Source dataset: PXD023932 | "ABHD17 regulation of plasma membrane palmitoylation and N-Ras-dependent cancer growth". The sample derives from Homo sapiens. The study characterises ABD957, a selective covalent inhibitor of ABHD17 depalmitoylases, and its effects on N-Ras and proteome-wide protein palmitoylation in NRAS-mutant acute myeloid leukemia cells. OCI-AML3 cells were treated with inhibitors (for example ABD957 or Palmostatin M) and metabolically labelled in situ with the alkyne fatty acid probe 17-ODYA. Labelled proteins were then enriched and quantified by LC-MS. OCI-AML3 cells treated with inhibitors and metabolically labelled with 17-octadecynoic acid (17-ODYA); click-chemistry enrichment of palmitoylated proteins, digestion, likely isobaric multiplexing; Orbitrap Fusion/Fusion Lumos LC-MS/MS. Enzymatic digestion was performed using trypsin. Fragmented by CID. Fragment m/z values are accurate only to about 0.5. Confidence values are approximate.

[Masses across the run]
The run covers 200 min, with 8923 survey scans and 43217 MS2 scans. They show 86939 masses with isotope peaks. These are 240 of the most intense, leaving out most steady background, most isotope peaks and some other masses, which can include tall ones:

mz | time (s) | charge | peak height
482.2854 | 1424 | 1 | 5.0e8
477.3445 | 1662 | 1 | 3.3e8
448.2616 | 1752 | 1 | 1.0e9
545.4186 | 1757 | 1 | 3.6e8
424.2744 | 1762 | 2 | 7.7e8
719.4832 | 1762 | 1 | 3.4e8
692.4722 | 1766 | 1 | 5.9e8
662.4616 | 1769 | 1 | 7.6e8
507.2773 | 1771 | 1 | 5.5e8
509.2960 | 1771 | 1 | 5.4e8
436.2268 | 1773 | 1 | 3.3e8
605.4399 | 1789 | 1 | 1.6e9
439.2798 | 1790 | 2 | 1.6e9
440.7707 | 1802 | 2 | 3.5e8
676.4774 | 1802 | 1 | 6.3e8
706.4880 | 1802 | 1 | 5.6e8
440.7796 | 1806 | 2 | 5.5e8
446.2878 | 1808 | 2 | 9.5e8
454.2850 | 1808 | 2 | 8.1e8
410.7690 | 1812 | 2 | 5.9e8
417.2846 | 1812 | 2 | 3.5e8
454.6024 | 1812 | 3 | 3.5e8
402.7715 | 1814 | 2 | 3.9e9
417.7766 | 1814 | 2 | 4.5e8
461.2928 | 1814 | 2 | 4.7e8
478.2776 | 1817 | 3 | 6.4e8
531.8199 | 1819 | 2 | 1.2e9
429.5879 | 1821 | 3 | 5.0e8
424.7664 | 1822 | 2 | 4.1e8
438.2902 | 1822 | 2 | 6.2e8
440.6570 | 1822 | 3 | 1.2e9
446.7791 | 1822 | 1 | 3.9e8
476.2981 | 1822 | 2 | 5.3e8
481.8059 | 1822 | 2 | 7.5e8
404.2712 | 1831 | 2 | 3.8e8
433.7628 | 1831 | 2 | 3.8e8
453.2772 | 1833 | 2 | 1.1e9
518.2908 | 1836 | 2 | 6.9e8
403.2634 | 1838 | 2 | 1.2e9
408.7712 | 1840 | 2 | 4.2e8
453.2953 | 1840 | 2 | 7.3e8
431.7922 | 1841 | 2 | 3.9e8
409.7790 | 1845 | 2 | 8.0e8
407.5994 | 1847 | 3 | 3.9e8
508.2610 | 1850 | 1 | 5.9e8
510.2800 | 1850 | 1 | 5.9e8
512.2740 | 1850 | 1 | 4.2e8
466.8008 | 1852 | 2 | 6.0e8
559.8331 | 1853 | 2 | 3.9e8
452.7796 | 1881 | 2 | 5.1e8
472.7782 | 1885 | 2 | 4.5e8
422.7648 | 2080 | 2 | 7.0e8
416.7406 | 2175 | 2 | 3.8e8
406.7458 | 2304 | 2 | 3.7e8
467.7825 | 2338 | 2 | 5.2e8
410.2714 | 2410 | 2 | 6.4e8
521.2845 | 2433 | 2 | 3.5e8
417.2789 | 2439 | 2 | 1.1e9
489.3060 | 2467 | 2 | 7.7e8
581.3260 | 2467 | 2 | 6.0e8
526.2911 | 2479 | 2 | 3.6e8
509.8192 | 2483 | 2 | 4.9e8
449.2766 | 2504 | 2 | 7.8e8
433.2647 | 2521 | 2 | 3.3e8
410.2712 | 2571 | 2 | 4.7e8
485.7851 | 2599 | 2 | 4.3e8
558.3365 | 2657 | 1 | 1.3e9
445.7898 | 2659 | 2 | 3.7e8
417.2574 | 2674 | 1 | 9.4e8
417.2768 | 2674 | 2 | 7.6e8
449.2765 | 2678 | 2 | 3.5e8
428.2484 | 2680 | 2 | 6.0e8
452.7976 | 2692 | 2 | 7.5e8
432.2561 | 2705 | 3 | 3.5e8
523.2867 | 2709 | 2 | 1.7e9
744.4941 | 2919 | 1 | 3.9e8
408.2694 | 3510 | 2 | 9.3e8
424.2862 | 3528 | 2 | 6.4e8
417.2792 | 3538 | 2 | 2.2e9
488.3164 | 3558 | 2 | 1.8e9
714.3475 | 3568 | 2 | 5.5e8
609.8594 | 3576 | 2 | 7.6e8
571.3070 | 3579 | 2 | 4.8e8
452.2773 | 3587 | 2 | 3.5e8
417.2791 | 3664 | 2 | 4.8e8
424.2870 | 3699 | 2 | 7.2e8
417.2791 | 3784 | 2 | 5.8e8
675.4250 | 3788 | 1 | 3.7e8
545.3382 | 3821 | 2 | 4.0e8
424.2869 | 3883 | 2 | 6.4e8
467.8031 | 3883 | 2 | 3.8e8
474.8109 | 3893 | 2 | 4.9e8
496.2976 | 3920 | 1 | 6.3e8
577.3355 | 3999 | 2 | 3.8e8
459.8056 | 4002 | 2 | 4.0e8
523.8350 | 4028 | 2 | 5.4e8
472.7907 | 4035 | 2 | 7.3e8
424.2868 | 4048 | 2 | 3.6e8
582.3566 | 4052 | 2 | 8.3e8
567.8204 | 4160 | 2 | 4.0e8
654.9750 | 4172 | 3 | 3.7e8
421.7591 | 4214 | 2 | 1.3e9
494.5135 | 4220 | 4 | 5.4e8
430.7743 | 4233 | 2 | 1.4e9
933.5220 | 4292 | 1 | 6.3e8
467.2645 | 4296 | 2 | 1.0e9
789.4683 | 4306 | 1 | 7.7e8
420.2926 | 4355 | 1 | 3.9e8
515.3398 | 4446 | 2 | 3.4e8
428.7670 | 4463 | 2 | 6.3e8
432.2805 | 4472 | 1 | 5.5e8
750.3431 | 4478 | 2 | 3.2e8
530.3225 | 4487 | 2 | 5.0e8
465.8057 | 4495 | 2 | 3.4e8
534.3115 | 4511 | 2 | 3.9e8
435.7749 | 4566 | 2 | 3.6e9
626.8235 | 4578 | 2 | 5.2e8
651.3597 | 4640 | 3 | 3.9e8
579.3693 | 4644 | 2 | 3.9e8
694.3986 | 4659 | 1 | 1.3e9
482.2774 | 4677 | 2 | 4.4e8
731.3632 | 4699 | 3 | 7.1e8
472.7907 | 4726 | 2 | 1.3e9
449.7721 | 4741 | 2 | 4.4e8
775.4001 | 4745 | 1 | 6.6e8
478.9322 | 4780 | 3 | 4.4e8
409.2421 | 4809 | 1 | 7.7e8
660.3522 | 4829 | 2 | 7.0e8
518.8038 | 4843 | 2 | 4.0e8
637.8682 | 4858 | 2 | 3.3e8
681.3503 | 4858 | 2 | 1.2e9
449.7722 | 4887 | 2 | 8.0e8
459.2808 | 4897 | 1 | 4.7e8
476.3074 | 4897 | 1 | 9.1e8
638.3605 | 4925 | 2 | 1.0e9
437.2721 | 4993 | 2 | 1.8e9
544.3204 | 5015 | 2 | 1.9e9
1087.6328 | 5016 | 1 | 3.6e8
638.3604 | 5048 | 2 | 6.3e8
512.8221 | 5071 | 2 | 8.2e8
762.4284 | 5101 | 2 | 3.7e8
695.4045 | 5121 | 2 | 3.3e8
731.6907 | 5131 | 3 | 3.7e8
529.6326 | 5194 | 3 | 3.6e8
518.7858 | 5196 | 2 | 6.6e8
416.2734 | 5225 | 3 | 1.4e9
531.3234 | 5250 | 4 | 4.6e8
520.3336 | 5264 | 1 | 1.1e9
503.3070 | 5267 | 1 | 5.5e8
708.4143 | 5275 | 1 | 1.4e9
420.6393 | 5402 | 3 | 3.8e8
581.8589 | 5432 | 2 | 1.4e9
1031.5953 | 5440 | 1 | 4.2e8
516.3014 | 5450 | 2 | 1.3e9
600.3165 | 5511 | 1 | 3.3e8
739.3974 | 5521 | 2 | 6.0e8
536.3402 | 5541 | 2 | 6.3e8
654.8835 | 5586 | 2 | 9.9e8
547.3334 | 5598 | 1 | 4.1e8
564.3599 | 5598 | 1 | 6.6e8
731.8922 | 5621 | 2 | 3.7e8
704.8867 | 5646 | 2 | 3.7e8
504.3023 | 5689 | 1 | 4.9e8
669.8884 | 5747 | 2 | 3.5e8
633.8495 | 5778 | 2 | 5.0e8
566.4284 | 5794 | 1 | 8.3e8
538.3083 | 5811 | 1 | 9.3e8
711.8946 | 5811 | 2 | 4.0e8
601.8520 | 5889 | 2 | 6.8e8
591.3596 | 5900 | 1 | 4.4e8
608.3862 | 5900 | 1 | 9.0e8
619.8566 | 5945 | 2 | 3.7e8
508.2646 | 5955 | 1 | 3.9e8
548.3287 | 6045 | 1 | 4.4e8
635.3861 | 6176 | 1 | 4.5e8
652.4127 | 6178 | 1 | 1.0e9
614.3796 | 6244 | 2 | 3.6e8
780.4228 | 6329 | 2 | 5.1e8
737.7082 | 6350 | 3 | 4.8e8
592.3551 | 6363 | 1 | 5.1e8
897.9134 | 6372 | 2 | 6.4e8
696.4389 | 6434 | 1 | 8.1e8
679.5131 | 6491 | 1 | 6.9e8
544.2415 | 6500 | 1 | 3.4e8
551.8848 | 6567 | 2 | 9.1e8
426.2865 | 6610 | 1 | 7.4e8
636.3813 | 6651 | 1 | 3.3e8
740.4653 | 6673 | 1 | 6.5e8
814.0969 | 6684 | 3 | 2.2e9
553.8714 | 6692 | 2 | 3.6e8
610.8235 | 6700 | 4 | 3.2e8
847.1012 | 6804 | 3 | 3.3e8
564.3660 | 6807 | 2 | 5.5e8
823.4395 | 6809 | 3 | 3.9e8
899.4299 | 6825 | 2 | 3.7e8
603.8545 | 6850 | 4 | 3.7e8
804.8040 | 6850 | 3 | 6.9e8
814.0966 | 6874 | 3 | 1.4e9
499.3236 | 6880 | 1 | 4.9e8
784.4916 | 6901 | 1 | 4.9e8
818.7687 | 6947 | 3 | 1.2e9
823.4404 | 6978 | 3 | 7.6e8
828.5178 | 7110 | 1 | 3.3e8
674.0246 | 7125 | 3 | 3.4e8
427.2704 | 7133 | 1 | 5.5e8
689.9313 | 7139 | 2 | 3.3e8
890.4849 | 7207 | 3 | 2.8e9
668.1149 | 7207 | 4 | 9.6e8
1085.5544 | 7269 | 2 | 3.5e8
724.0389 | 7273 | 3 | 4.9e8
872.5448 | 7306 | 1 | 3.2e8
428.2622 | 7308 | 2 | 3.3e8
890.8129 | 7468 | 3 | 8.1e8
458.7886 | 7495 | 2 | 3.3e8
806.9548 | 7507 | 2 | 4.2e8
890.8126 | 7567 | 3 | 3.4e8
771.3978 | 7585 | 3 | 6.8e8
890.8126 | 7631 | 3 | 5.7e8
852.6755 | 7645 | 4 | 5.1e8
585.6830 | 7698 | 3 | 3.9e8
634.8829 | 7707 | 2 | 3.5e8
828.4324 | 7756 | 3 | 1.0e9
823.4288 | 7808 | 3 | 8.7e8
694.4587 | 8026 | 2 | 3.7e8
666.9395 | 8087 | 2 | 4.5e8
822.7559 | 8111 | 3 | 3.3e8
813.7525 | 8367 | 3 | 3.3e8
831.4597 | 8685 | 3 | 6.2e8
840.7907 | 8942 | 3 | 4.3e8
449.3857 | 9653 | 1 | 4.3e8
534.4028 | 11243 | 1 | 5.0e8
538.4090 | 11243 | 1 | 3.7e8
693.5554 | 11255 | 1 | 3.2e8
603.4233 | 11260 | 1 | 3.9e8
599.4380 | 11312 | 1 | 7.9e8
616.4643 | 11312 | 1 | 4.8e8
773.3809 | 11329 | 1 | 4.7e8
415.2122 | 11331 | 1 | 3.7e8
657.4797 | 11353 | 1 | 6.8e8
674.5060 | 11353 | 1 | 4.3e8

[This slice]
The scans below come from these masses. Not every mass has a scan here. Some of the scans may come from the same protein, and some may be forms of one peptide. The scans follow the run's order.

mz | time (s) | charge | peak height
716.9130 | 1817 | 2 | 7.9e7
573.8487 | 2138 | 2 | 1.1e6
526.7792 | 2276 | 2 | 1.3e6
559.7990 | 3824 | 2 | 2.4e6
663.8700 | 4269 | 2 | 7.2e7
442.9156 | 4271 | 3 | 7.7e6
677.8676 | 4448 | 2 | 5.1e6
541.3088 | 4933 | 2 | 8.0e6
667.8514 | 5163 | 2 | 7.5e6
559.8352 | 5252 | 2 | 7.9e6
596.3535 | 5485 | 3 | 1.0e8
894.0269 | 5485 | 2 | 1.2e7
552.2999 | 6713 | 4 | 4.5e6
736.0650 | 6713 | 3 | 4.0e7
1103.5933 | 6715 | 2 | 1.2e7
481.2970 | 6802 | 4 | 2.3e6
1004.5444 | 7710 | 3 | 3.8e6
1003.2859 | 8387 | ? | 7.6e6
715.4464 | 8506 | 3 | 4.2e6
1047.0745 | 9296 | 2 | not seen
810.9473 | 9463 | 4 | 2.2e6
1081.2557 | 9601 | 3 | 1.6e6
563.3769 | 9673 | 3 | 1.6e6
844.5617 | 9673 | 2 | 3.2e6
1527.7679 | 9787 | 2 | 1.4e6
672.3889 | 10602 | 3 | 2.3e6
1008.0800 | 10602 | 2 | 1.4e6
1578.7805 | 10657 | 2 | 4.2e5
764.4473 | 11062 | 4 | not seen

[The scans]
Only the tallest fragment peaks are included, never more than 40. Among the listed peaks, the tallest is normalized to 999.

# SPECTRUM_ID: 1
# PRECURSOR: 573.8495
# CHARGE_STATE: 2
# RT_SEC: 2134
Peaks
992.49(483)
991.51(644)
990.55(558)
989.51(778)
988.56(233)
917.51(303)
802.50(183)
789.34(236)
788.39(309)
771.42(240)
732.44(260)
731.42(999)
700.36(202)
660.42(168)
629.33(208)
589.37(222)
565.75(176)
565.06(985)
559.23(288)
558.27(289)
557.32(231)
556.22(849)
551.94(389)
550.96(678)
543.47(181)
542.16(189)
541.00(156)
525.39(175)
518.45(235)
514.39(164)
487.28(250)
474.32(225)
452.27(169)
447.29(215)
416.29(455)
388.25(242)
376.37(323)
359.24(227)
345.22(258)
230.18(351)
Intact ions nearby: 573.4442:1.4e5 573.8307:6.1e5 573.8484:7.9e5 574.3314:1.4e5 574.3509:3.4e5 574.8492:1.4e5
Peak assignments: y1 at 376.37; y2 at 447.29; y3 at 518.45; y4 at 589.37; y5 at 660.42; y6 at 788.39; b1 at 359.24; b2 at 487.28; b3 at 558.27; b4 at 629.33; b5 at 700.36; b6 at 771.42; precursor-H2O 2+ at 565.06
Assignment: [+229.1629]-EQAAAAK[+229.1629] [99%]

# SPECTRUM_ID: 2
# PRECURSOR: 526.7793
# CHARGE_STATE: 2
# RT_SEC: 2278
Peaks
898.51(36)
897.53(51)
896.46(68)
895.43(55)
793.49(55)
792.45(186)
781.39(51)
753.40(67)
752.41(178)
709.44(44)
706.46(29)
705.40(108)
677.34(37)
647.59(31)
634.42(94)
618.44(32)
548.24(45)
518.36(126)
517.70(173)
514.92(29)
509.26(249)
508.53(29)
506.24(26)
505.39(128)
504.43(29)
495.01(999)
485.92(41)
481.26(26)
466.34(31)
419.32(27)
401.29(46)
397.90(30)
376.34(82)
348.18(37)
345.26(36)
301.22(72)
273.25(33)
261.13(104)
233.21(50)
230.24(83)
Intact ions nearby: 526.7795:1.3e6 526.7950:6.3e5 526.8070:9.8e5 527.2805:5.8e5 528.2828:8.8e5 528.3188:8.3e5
Peak assignments: y1 at 376.34; y2 at 505.39; y3 at 634.42; y4 at 705.40; y5 at 792.45; b2 at 261.13; b3 at 348.18; b4 at 419.32; b5 at 548.24; b6 at 677.34; b4-H2O at 401.29; a2 at 233.21; precursor-H2O 2+ at 517.70; y2 iso1 at 506.24; y4 iso1 at 706.46; y5 iso1 at 793.49
Assignment: M[+15.9949]LSAEEK[+229.1629] [99%]

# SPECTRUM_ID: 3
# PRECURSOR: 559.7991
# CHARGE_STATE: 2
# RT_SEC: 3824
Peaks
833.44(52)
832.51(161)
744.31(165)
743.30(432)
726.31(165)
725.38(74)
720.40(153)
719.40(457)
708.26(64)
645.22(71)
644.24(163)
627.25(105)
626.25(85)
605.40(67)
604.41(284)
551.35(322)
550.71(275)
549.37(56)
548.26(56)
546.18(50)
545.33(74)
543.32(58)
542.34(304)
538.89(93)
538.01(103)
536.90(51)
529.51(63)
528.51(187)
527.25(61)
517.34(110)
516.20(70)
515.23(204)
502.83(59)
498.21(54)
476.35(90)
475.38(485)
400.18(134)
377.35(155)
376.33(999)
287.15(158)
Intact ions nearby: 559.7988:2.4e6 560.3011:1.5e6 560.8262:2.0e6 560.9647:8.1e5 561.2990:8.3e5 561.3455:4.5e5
Peak assignments: y1 at 376.33; y2 at 475.38; y3 at 604.41; y4 at 719.40; y5 at 832.51; y7 2+ at 502.83; b3 at 287.15; b4 at 400.18; b5 at 515.23; b6 at 644.24; b7 at 743.30; b5-NH3 at 498.21; b6-H2O at 626.25; b6-NH3 at 627.25; b7-H2O at 725.38; b7-NH3 at 726.31; precursor-H2O 2+ at 550.71; y1 iso1 at 377.35; y2 iso1 at 476.35; b5 iso1 at 516.20; y3 iso1 at 605.40; b6 iso1 at 645.22; y4 iso1 at 720.40; b7 iso1 at 744.31; y5 iso1 at 833.44
Assignment: NGDLDEVK[+229.1629] [99%]

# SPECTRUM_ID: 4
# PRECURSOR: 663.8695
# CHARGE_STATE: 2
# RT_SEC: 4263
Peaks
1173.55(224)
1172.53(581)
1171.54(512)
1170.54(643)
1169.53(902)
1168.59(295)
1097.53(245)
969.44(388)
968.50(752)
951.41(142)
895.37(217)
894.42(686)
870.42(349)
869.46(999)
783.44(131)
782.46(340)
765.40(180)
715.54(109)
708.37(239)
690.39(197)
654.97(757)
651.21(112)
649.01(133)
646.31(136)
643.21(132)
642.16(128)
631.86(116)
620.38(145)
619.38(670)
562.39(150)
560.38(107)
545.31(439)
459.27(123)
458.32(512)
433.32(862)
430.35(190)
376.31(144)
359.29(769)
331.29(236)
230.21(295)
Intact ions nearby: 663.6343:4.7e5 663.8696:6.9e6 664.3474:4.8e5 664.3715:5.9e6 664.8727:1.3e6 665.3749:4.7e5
Peak assignments: y1 at 376.31; y2 at 433.32; y3 at 562.39; y4 at 619.38; y5 at 782.46; y6 at 869.46; y7 at 968.50; b1 at 359.29; b2 at 458.32; b3 at 545.31; b4 at 708.37; b5 at 765.40; b6 at 894.42; b7 at 951.41; b4-H2O at 690.39; a1 at 331.29; a2 at 430.35; precursor-H2O 2+ at 654.97; b2 iso1 at 459.27; y4 iso1 at 620.38; y5 iso1 at 783.44; y6 iso1 at 870.42; b6 iso1 at 895.37; y7 iso1 at 969.44
Assignment: [+229.1629]-EVSYGEGK[+229.1629] [99%]

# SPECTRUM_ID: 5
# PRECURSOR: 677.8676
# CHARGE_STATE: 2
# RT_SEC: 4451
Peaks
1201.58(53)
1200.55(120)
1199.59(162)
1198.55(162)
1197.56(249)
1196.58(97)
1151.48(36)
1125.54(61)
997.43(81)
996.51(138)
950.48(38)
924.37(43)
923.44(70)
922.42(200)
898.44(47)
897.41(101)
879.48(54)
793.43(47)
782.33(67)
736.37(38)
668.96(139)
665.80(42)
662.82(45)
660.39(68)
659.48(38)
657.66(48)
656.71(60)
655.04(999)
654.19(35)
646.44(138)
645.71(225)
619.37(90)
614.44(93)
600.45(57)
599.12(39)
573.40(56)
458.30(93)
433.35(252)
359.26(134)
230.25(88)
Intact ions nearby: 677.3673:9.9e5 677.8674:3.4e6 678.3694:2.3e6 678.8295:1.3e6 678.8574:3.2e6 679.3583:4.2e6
Compared with scan 4, the neutral mass is about 28.00 Da heavier. The peaks in common include that scan's b2, y2, y4 and y5. Shifted by that mass: scan 4's b3 to 573.40, b4 to 736.37, b5 to 793.43, b6 to 922.42, y6 to 897.41.
Peak assignments: y2 at 433.35; y4 at 619.37; y5 at 782.33; y6 at 897.41; y7 at 996.51; b2 at 458.30; b3 at 573.40; b4 at 736.37; b5 at 793.43; b6 at 922.42; y6-H2O at 879.48; b1 or y1-NH3 at 359.26; precursor-H2O 2+ at 668.96; y6 iso1 at 898.44; b6 iso1 at 923.44; y7 iso1 at 997.43
Assignment: [+229.1629]-EVS[+27.9949]YGEGK[+229.1629] [90%]

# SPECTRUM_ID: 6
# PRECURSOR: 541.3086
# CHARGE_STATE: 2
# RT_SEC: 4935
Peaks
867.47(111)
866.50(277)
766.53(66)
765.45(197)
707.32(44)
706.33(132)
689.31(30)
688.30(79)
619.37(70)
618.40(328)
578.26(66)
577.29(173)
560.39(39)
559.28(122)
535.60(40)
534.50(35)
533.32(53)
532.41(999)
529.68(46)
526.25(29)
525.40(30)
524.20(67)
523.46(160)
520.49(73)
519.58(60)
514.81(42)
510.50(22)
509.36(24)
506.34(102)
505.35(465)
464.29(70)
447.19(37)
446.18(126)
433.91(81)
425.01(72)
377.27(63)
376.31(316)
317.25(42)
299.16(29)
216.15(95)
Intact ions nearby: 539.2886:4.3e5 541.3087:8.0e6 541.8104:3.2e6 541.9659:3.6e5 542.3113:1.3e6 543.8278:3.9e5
Peak assignments: y1 at 376.31; y2 at 505.35; y3 at 618.40; y4 at 765.45; y5 at 866.50; y5 2+ at 433.91; b2 at 216.15; b3 at 317.25; b4 at 464.29; b5 at 577.29; b6 at 706.33; b3-H2O at 299.16; b4-H2O at 446.18; b5-H2O at 559.28; b6-H2O at 688.30; precursor-H2O 2+ at 532.41; y1 iso1 at 377.27; y2 iso1 at 506.34; b5 iso1 at 578.26; y3 iso1 at 619.37; b6 iso1 at 707.32; y4 iso1 at 766.53; y5 iso1 at 867.47
Assignment: SQTFLEK[+229.1629] [99%]

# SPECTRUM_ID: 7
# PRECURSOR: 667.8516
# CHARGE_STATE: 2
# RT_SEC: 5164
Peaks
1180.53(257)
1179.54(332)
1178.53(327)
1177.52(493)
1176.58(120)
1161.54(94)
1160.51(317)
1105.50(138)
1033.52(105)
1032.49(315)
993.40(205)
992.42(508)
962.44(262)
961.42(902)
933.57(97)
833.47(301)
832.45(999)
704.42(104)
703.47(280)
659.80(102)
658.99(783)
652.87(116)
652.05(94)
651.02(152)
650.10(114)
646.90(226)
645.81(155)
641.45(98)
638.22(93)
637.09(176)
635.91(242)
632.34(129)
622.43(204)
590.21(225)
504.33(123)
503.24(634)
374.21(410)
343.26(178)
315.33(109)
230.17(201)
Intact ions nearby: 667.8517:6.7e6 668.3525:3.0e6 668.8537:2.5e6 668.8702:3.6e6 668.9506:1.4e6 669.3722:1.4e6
Peak assignments: y3 at 374.21; y5 at 632.34; y8 at 992.42; b1 at 343.26; b3 at 590.21; b4 at 703.47; b6 at 961.42; b7 at 1032.49; b8 at 1160.51; a1 at 315.33; y4 or b2 at 503.24; y7 or b5 at 832.45; precursor-H2O 2+ at 658.99; b4 iso1 at 704.42; b6 iso1 at 962.44; y8 iso1 at 993.40; b7 iso1 at 1033.52; b8 iso1 at 1161.54
Assignment: [+229.1629]-LC[+57.0215]SLEEAQR [99%]

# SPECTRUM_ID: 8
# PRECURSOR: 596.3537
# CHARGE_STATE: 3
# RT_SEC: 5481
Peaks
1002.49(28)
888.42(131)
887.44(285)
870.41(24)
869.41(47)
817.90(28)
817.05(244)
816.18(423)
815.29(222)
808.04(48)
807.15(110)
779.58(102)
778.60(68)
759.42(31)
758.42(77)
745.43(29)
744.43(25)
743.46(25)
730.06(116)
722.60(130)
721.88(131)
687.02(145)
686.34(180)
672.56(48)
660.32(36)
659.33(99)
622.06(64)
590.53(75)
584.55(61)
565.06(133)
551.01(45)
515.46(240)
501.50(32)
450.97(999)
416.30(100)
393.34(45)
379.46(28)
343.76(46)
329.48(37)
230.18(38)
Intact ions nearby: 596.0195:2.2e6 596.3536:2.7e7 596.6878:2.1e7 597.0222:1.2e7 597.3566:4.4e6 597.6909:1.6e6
Peak assignments: y4 at 416.30; y7 at 659.33; y8 at 758.42; y9 at 887.44; y10 at 1002.49; y12 2+ at 730.06; b2 2+ at 343.76; b3 2+ at 393.34; b4 2+ at 450.97; b5 2+ at 515.46; b6 2+ at 565.06; b8 2+ at 622.06; b10 2+ at 721.88; b11 2+ at 778.60; b12 2+ at 807.15; y9-H2O at 869.41; b9 2+ or b2 at 686.34; y7 iso1 at 660.32; y8 iso1 at 759.42; y9 iso1 at 888.42
Assignment: [+229.1629]-VK[+229.1629]VDEVGGEALGR [99%]

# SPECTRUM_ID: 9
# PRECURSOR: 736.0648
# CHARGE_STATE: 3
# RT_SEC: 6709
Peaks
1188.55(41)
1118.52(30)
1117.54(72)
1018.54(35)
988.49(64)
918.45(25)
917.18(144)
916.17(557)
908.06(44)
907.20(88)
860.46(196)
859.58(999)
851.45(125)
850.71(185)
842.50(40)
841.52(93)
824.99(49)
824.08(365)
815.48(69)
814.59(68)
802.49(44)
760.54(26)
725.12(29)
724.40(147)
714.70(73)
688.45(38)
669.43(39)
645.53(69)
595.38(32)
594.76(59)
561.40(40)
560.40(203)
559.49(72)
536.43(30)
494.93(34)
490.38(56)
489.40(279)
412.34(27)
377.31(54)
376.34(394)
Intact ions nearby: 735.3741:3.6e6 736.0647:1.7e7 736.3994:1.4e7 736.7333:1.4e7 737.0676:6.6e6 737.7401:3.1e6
Peak assignments: y1 at 376.34; y2 at 489.40; y3 at 560.40; y4 at 688.45; y5 at 802.49; y7 at 1018.54; b5 at 669.43; b7 at 841.52; b8 at 988.49; b8 2+ at 494.93; b9 at 1117.54; b9 2+ at 559.49; b10 at 1188.55; b10 2+ at 594.76; b11 2+ at 645.53; b14 2+ at 824.08; b15 2+ at 859.58; b16 2+ at 916.17; y8-H2O 2+ at 536.43; b15-H2O 2+ at 850.71; b16-H2O 2+ at 907.20; y1 iso1 at 377.31; y2 iso1 at 490.38; y3 iso1 at 561.40; b7 iso1 at 842.50; b9 iso1 at 1118.52
Assignment: [+229.1629]-GPDGLTAFEATDNQAIK[+229.1629] [99%]

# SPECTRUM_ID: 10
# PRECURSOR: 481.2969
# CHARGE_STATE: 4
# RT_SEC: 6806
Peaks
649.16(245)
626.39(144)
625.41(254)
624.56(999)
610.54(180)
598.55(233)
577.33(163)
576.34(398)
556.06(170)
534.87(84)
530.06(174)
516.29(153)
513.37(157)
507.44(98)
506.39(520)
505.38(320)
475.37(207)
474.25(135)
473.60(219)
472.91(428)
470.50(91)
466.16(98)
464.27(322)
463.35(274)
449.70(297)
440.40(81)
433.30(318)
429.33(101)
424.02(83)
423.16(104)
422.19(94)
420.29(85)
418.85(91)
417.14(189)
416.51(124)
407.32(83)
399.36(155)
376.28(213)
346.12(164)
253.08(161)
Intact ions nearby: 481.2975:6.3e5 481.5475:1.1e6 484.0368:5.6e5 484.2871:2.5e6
Peak assignments: y1 at 376.28; y2 at 505.38; y3 at 576.34; y7 2+ at 530.06; y9 2+ at 649.16; b3 at 513.37; b7 2+ at 506.39; b8 2+ at 556.06; b9 2+ at 624.56; y3 iso1 at 577.33
Assignment: [+229.1629]-ALVITHFVHVAEK[+229.1629] [99%]

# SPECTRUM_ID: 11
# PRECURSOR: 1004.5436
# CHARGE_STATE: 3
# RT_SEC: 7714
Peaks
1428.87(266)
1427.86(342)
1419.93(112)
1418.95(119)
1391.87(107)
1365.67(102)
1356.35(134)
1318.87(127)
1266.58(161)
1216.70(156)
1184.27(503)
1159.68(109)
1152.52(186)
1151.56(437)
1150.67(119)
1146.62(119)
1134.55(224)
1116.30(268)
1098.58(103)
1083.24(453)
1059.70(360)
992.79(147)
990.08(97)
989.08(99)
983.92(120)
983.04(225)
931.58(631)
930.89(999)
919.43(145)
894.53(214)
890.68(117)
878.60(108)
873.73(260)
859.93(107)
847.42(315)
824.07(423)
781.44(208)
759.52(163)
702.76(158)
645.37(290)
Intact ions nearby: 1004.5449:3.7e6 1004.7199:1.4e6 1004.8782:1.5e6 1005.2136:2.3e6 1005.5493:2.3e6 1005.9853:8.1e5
Peak assignments: y5 at 781.44; y6 at 894.53; y8 at 1151.56; y9 at 1266.58; y10 at 1365.67; y13 2+ at 983.04; y15 2+ at 1083.24; y17 2+ at 1184.27; y20 2+ at 1356.35; b4 at 645.37; b6 at 847.42; b10 2+ at 759.52; b11 2+ at 824.07; b12 2+ at 873.73; b13 2+ at 930.89; b15 2+ at 1059.70; b16 2+ at 1116.30; b17 2+ at 1159.68; b18 2+ at 1216.70; b20 2+ at 1318.87; b17-H2O 2+ at 1150.67; y8 iso1 at 1152.52
Assignment: [+229.1629]-ATQDSDTVK[+229.1629]LEVDQELSNGFK[+229.1629] [99%]

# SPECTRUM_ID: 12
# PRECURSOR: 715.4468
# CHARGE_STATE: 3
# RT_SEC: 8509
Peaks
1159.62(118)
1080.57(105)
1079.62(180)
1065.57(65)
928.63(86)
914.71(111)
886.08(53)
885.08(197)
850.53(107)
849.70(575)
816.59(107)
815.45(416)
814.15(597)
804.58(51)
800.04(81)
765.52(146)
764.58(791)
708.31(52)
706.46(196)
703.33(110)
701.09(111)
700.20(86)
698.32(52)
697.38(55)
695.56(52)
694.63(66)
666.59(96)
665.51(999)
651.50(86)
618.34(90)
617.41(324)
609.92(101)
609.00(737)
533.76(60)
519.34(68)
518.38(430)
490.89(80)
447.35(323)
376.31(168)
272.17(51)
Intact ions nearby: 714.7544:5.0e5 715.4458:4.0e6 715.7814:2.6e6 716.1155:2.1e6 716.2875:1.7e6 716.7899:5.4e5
Peak assignments: y1 at 376.31; y2 at 447.35; y3 at 518.38; y4 at 617.41; y6 at 815.45; y7 at 928.63; y8 at 1065.57; y8 2+ at 533.76; y16 2+ at 914.71; b8 2+ at 490.89; b9 at 1079.62; b10 2+ at 609.00; b11 2+ at 665.51; b13 2+ at 764.58; b14 2+ at 814.15; b15 2+ at 849.70; b16 2+ at 885.08; y3 iso1 at 519.34; y4 iso1 at 618.34; y6 iso1 at 816.59; b9 iso1 at 1080.57
Assignment: [+229.1629]-SPPTPTGLVHLVVVAAK[+229.1629] [99%]

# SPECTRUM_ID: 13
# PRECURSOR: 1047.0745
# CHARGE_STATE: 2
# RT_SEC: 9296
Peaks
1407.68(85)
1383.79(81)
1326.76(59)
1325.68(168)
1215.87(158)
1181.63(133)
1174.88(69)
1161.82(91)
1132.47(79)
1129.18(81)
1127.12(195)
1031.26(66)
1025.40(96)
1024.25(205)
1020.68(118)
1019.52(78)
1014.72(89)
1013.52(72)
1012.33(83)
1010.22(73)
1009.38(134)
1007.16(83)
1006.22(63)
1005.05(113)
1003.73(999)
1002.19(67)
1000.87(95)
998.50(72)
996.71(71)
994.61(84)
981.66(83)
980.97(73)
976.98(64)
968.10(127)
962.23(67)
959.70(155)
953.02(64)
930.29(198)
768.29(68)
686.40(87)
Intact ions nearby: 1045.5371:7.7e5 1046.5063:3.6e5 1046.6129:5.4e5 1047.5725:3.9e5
Peak assignments: y3 at 686.40; y10 at 1325.68; b4 at 768.29; b9 at 1181.63; b11 at 1407.68; y6-NH3 at 996.71; y10 iso1 at 1326.76
Assignment: [+229.1629]-FES[+27.9949]FPAGSTLIFYK[+229.1629] [35%]

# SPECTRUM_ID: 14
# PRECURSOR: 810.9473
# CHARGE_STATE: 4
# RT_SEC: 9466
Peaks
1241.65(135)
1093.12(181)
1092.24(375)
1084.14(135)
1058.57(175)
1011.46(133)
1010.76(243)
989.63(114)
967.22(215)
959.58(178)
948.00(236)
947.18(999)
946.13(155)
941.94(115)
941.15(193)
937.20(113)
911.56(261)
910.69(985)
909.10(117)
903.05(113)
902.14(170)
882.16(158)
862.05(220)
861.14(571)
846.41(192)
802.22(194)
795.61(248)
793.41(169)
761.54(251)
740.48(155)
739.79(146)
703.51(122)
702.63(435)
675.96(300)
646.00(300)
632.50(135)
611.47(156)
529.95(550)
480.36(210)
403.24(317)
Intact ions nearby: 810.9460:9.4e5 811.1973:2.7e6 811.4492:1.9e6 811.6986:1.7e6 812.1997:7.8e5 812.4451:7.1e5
Peak assignments: y3 at 403.24; y8 2+ at 632.50; y9 2+ at 675.96; y12 2+ at 861.14; y13 2+ at 910.69; y14 2+ at 967.22; y15 2+ at 1010.76; y16 2+ at 1092.24; b6 at 846.41; b7 at 959.58; b8 at 1058.57; b8 2+ at 529.95; b14 2+ at 882.16; b15 2+ at 946.13; b16 2+ at 989.63; b15-H2O 2+ at 937.20
Assignment: [+229.1629]-NGQGFILVYSLVNQQSFQDIK[+229.1629]PMR [99%]

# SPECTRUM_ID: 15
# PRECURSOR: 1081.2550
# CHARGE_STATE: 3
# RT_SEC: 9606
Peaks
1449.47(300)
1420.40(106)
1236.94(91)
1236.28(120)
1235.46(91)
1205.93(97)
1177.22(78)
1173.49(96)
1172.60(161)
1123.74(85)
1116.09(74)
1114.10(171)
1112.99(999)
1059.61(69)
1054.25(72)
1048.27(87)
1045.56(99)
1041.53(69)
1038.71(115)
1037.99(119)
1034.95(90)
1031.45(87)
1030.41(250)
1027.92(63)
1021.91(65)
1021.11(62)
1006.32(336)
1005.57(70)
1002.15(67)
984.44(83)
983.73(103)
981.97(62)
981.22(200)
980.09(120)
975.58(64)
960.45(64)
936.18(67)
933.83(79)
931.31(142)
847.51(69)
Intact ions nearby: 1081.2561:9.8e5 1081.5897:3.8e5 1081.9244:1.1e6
Peak assignments: y23 2+ at 1449.47; b6 at 847.51; b7 at 960.45; b8 at 1059.61; b21 2+ at 1420.40; b8-H2O at 1041.53; b16-H2O 2+ at 981.22
Assignment: [+229.1629]-N[+0.9840]GQGFILVYSLVNQQSFQDIK[+229.1629]PMR [45%] or [+229.1629]-NGQ[+0.9840]GFILVYSLVNQQSFQDIK[+229.1629]PMR [5%]
Localization is not certain.

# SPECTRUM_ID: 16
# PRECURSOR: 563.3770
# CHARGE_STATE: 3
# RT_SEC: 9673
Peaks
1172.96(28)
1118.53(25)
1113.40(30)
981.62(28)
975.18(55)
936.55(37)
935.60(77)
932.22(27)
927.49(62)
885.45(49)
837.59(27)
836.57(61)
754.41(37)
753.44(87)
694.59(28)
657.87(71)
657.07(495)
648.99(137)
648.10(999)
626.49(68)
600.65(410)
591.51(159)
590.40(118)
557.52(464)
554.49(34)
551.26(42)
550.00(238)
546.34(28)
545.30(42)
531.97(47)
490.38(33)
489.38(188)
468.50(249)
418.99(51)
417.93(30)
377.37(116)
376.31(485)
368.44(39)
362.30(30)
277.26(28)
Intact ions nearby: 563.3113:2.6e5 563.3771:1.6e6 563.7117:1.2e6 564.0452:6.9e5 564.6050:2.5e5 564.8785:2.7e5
Peak assignments: y1 at 376.31; y2 at 489.38; y3 at 590.40; y4 at 753.44; y7 2+ at 531.97; y10 2+ at 694.59; b4 at 626.49; b5 2+ at 362.30; b6 at 836.57; b6 2+ at 418.99; b7 at 935.60; b7 2+ at 468.50; b8 2+ at 550.00; b9 2+ at 600.65; b10 2+ at 657.07; y5-H2O 2+ at 417.93; b9-H2O 2+ at 591.51; b10-H2O 2+ at 648.10; precursor-H2O 3+ at 557.52; y1 iso1 at 377.37; y2 iso1 at 490.38; y4 iso1 at 754.41; b6 iso1 at 837.59; b7 iso1 at 936.55
Assignment: [+229.1629]-ALLVPLVYTIK[+229.1629] [99%]

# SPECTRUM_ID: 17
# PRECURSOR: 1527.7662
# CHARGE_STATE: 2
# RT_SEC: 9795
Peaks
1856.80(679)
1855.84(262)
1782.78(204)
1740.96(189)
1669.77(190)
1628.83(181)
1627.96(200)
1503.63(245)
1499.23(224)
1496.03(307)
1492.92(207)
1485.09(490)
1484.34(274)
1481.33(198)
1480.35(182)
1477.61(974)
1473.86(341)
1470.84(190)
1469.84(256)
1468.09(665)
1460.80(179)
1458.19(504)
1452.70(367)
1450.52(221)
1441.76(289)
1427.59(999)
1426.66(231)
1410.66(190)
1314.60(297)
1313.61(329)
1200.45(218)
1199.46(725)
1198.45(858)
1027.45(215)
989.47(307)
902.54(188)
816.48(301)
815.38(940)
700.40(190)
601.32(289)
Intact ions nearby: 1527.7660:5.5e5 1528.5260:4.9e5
Peak assignments: y11 at 1198.45; y12 at 1313.61; y13 at 1426.66; b3 at 601.32; b4 at 700.40; b5 at 815.38; b6 at 902.54; b7 at 989.47; b13 at 1627.96; b14 at 1740.96; b15 at 1855.84; b5 iso1 at 816.48; y11 iso1 at 1199.46; y12 iso1 at 1314.60; b13 iso1 at 1628.83
Assignment: [+229.1629]-EIEVDSSPSVLEILDTAGTEQFASMR selected as M+1 [65%] or [+229.1629]-EIEVDSSPSVLEILDTAGTEQ[+0.9840]FASMR [25%]
The extra dalton could be deamidation or an isotope peak.

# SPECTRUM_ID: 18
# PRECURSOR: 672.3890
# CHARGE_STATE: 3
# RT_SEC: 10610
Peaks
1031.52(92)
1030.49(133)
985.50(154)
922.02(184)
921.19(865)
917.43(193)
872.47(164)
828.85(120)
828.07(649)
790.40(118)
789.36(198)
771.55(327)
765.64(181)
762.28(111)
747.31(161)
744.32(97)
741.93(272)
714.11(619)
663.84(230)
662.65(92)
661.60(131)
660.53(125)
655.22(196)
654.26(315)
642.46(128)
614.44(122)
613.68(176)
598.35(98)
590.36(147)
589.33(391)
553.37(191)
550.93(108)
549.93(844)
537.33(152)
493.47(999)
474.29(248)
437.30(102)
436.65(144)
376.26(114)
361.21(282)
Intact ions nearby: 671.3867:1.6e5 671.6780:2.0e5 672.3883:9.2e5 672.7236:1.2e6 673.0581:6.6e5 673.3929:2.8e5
Peak assignments: y2 at 361.21; y3 at 474.29; y4 at 589.33; y6 at 789.36; y7 at 917.43; y8 at 1030.49; b5 at 744.32; b6 at 872.47; b7 at 985.50; b7 2+ at 493.47; b8 2+ at 549.93; b11 2+ at 714.11; b12 2+ at 771.55; b13 2+ at 828.07; b14 2+ at 921.19; b4-H2O at 598.35; b10-H2O 2+ at 661.60; y4 iso1 at 590.36; y6 iso1 at 790.40; y8 iso1 at 1031.52
Assignment: [+229.1629]-LSSVQQILQLSDLWR [99%]

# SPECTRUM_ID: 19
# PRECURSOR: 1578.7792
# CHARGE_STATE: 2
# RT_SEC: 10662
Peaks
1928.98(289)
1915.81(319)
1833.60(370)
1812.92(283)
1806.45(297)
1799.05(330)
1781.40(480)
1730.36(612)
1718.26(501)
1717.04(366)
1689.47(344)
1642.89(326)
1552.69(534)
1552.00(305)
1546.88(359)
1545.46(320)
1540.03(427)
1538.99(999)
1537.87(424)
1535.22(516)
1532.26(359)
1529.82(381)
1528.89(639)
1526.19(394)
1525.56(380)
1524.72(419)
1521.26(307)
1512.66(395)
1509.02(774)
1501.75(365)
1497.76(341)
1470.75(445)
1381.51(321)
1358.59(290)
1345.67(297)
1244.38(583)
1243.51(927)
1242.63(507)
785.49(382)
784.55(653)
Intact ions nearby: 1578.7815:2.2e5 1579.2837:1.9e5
Peak assignments: y11 at 1242.63; y13 at 1470.75; b5 at 784.55; b14 at 1799.05; b5 iso1 at 785.49
Assignment: [+229.1629]-QVVIDGETC[+57.0215]LLDILDTAGQEEYSAMR selected as M+1 [60%]

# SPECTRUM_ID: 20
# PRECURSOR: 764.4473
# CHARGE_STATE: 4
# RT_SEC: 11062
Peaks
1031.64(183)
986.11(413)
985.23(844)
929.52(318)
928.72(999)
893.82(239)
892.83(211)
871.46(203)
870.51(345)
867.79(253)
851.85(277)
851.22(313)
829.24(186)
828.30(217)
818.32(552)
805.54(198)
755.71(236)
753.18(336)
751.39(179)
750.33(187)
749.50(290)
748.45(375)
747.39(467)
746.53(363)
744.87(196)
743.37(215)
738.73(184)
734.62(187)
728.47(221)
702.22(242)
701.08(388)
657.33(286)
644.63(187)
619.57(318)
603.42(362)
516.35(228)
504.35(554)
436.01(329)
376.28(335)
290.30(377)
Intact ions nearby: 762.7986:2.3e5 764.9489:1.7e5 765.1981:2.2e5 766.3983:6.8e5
Peak assignments: y1 at 376.28; y2 at 504.35; y3 at 603.42; y6 at 870.51; y6 2+ at 436.01; y13 2+ at 828.30; b5 at 805.54; b7 at 1031.64; b7 2+ at 516.35; b9 2+ at 644.63; b13 2+ at 892.83; b14 2+ at 928.72; b15 2+ at 985.23; y6 iso1 at 871.46
Assignment: [+229.1629]-IYVAELIQQLQQQALSEPAVVQK[+229.1629] [90%]

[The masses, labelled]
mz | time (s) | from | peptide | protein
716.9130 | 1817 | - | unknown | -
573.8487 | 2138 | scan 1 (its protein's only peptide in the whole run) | [+229.1629]-EQAAAAK[+229.1629] | RCSD1 (rests on one peptide)
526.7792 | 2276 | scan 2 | M[+15.9949]LSAEEK[+229.1629] | Hemoglobin fetal subunit beta (P02081) of Bos taurus (or a close relative), a contaminant
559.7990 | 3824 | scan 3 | NGDLDEVK[+229.1629] | MTPN
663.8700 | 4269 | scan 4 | [+229.1629]-EVSYGEGK[+229.1629] | RAP2B
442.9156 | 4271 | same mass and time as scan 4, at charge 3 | [+229.1629]-EVSYGEGK[+229.1629] | RAP2B
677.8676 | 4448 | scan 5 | [+229.1629]-EVS[+27.9949]YGEGK[+229.1629] | RAP2B
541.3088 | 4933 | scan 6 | SQTFLEK[+229.1629] | TOR1AIP1
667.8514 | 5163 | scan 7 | [+229.1629]-LC[+57.0215]SLEEAQR | CASP1
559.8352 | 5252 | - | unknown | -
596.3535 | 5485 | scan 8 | [+229.1629]-VK[+229.1629]VDEVGGEALGR | Hemoglobin fetal subunit beta (P02081) of Bos taurus (or a close relative), a contaminant
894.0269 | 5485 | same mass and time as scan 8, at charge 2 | [+229.1629]-VK[+229.1629]VDEVGGEALGR | Hemoglobin fetal subunit beta (P02081) of Bos taurus (or a close relative), a contaminant
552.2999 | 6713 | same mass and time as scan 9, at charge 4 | [+229.1629]-GPDGLTAFEATDNQAIK[+229.1629] | MTPN
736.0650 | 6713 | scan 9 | [+229.1629]-GPDGLTAFEATDNQAIK[+229.1629] | MTPN
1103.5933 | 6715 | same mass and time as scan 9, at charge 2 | [+229.1629]-GPDGLTAFEATDNQAIK[+229.1629] | MTPN
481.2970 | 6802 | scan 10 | [+229.1629]-ALVITHFVHVAEK[+229.1629] | RASGRP2
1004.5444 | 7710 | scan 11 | [+229.1629]-ATQDSDTVK[+229.1629]LEVDQELSNGFK[+229.1629] | TOR1AIP1
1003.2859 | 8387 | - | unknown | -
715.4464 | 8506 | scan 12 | [+229.1629]-SPPTPTGLVHLVVVAAK[+229.1629] | KIAA2013
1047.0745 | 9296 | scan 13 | [+229.1629]-FES[+27.9949]FPAGSTLIFYK[+229.1629] (only a guess) | TOR1AIP1 (or a close relative), if the peptide is right
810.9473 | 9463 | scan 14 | [+229.1629]-NGQGFILVYSLVNQQSFQDIK[+229.1629]PMR | RAP2B (or a close relative)
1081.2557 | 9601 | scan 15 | [+229.1629]-N[+0.9840]GQGFILVYSLVNQQSFQDIK[+229.1629]PMR (only a guess) | RAP2B (or a close relative), if the peptide is right
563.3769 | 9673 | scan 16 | [+229.1629]-ALLVPLVYTIK[+229.1629] | CYC1
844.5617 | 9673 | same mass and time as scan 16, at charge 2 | [+229.1629]-ALLVPLVYTIK[+229.1629] | CYC1
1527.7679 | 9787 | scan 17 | [+229.1629]-EIEVDSSPSVLEILDTAGTEQFASMR selected as M+1 (uncertain) | RAP2B (or a close relative)
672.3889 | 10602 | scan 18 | [+229.1629]-LSSVQQILQLSDLWR | KIAA2013
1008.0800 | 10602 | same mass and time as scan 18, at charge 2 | [+229.1629]-LSSVQQILQLSDLWR | KIAA2013
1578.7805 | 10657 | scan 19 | [+229.1629]-QVVIDGETC[+57.0215]LLDILDTAGQEEYSAMR selected as M+1 (uncertain) | HRAS (or a close relative), if the peptide is right
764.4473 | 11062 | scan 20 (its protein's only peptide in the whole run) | [+229.1629]-IYVAELIQQLQQQALSEPAVVQK[+229.1629] | MRPL28 (rests on one peptide)

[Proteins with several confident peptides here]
- Scans 2 and 8: 2 peptides of Hemoglobin fetal subunit beta (P02081, Bos taurus), a common contaminant. These scans cover residues 1-7 and 17-29 of its 145 residues.
- Scans 3 and 9: 2 peptides of Myotrophin (MTPN, P58546). These scans cover residues 12-19 and 98-114 of its 118 residues.
- Scans 4, 5, 14 and 17: 3 peptides of Ras-related protein Rap-2b (RAP2B, P61225). These scans cover residues 43-68, 74-97 and 125-132 of its 183 residues. 2 of the peptides could also come from a close relative. Scan 15 may belong here too.
- Scans 6 and 11: 2 peptides of Torsin-1A-interacting protein 1 (TOR1AIP1, Q5JTV8). These scans cover residues 390-396 and 450-470 of its 583 residues. Scan 13 may belong here too.
- Scans 12 and 18: 2 peptides of Uncharacterized protein KIAA2013 (KIAA2013, Q8IYS2). These scans cover residues 251-267 and 417-431 of its 634 residues.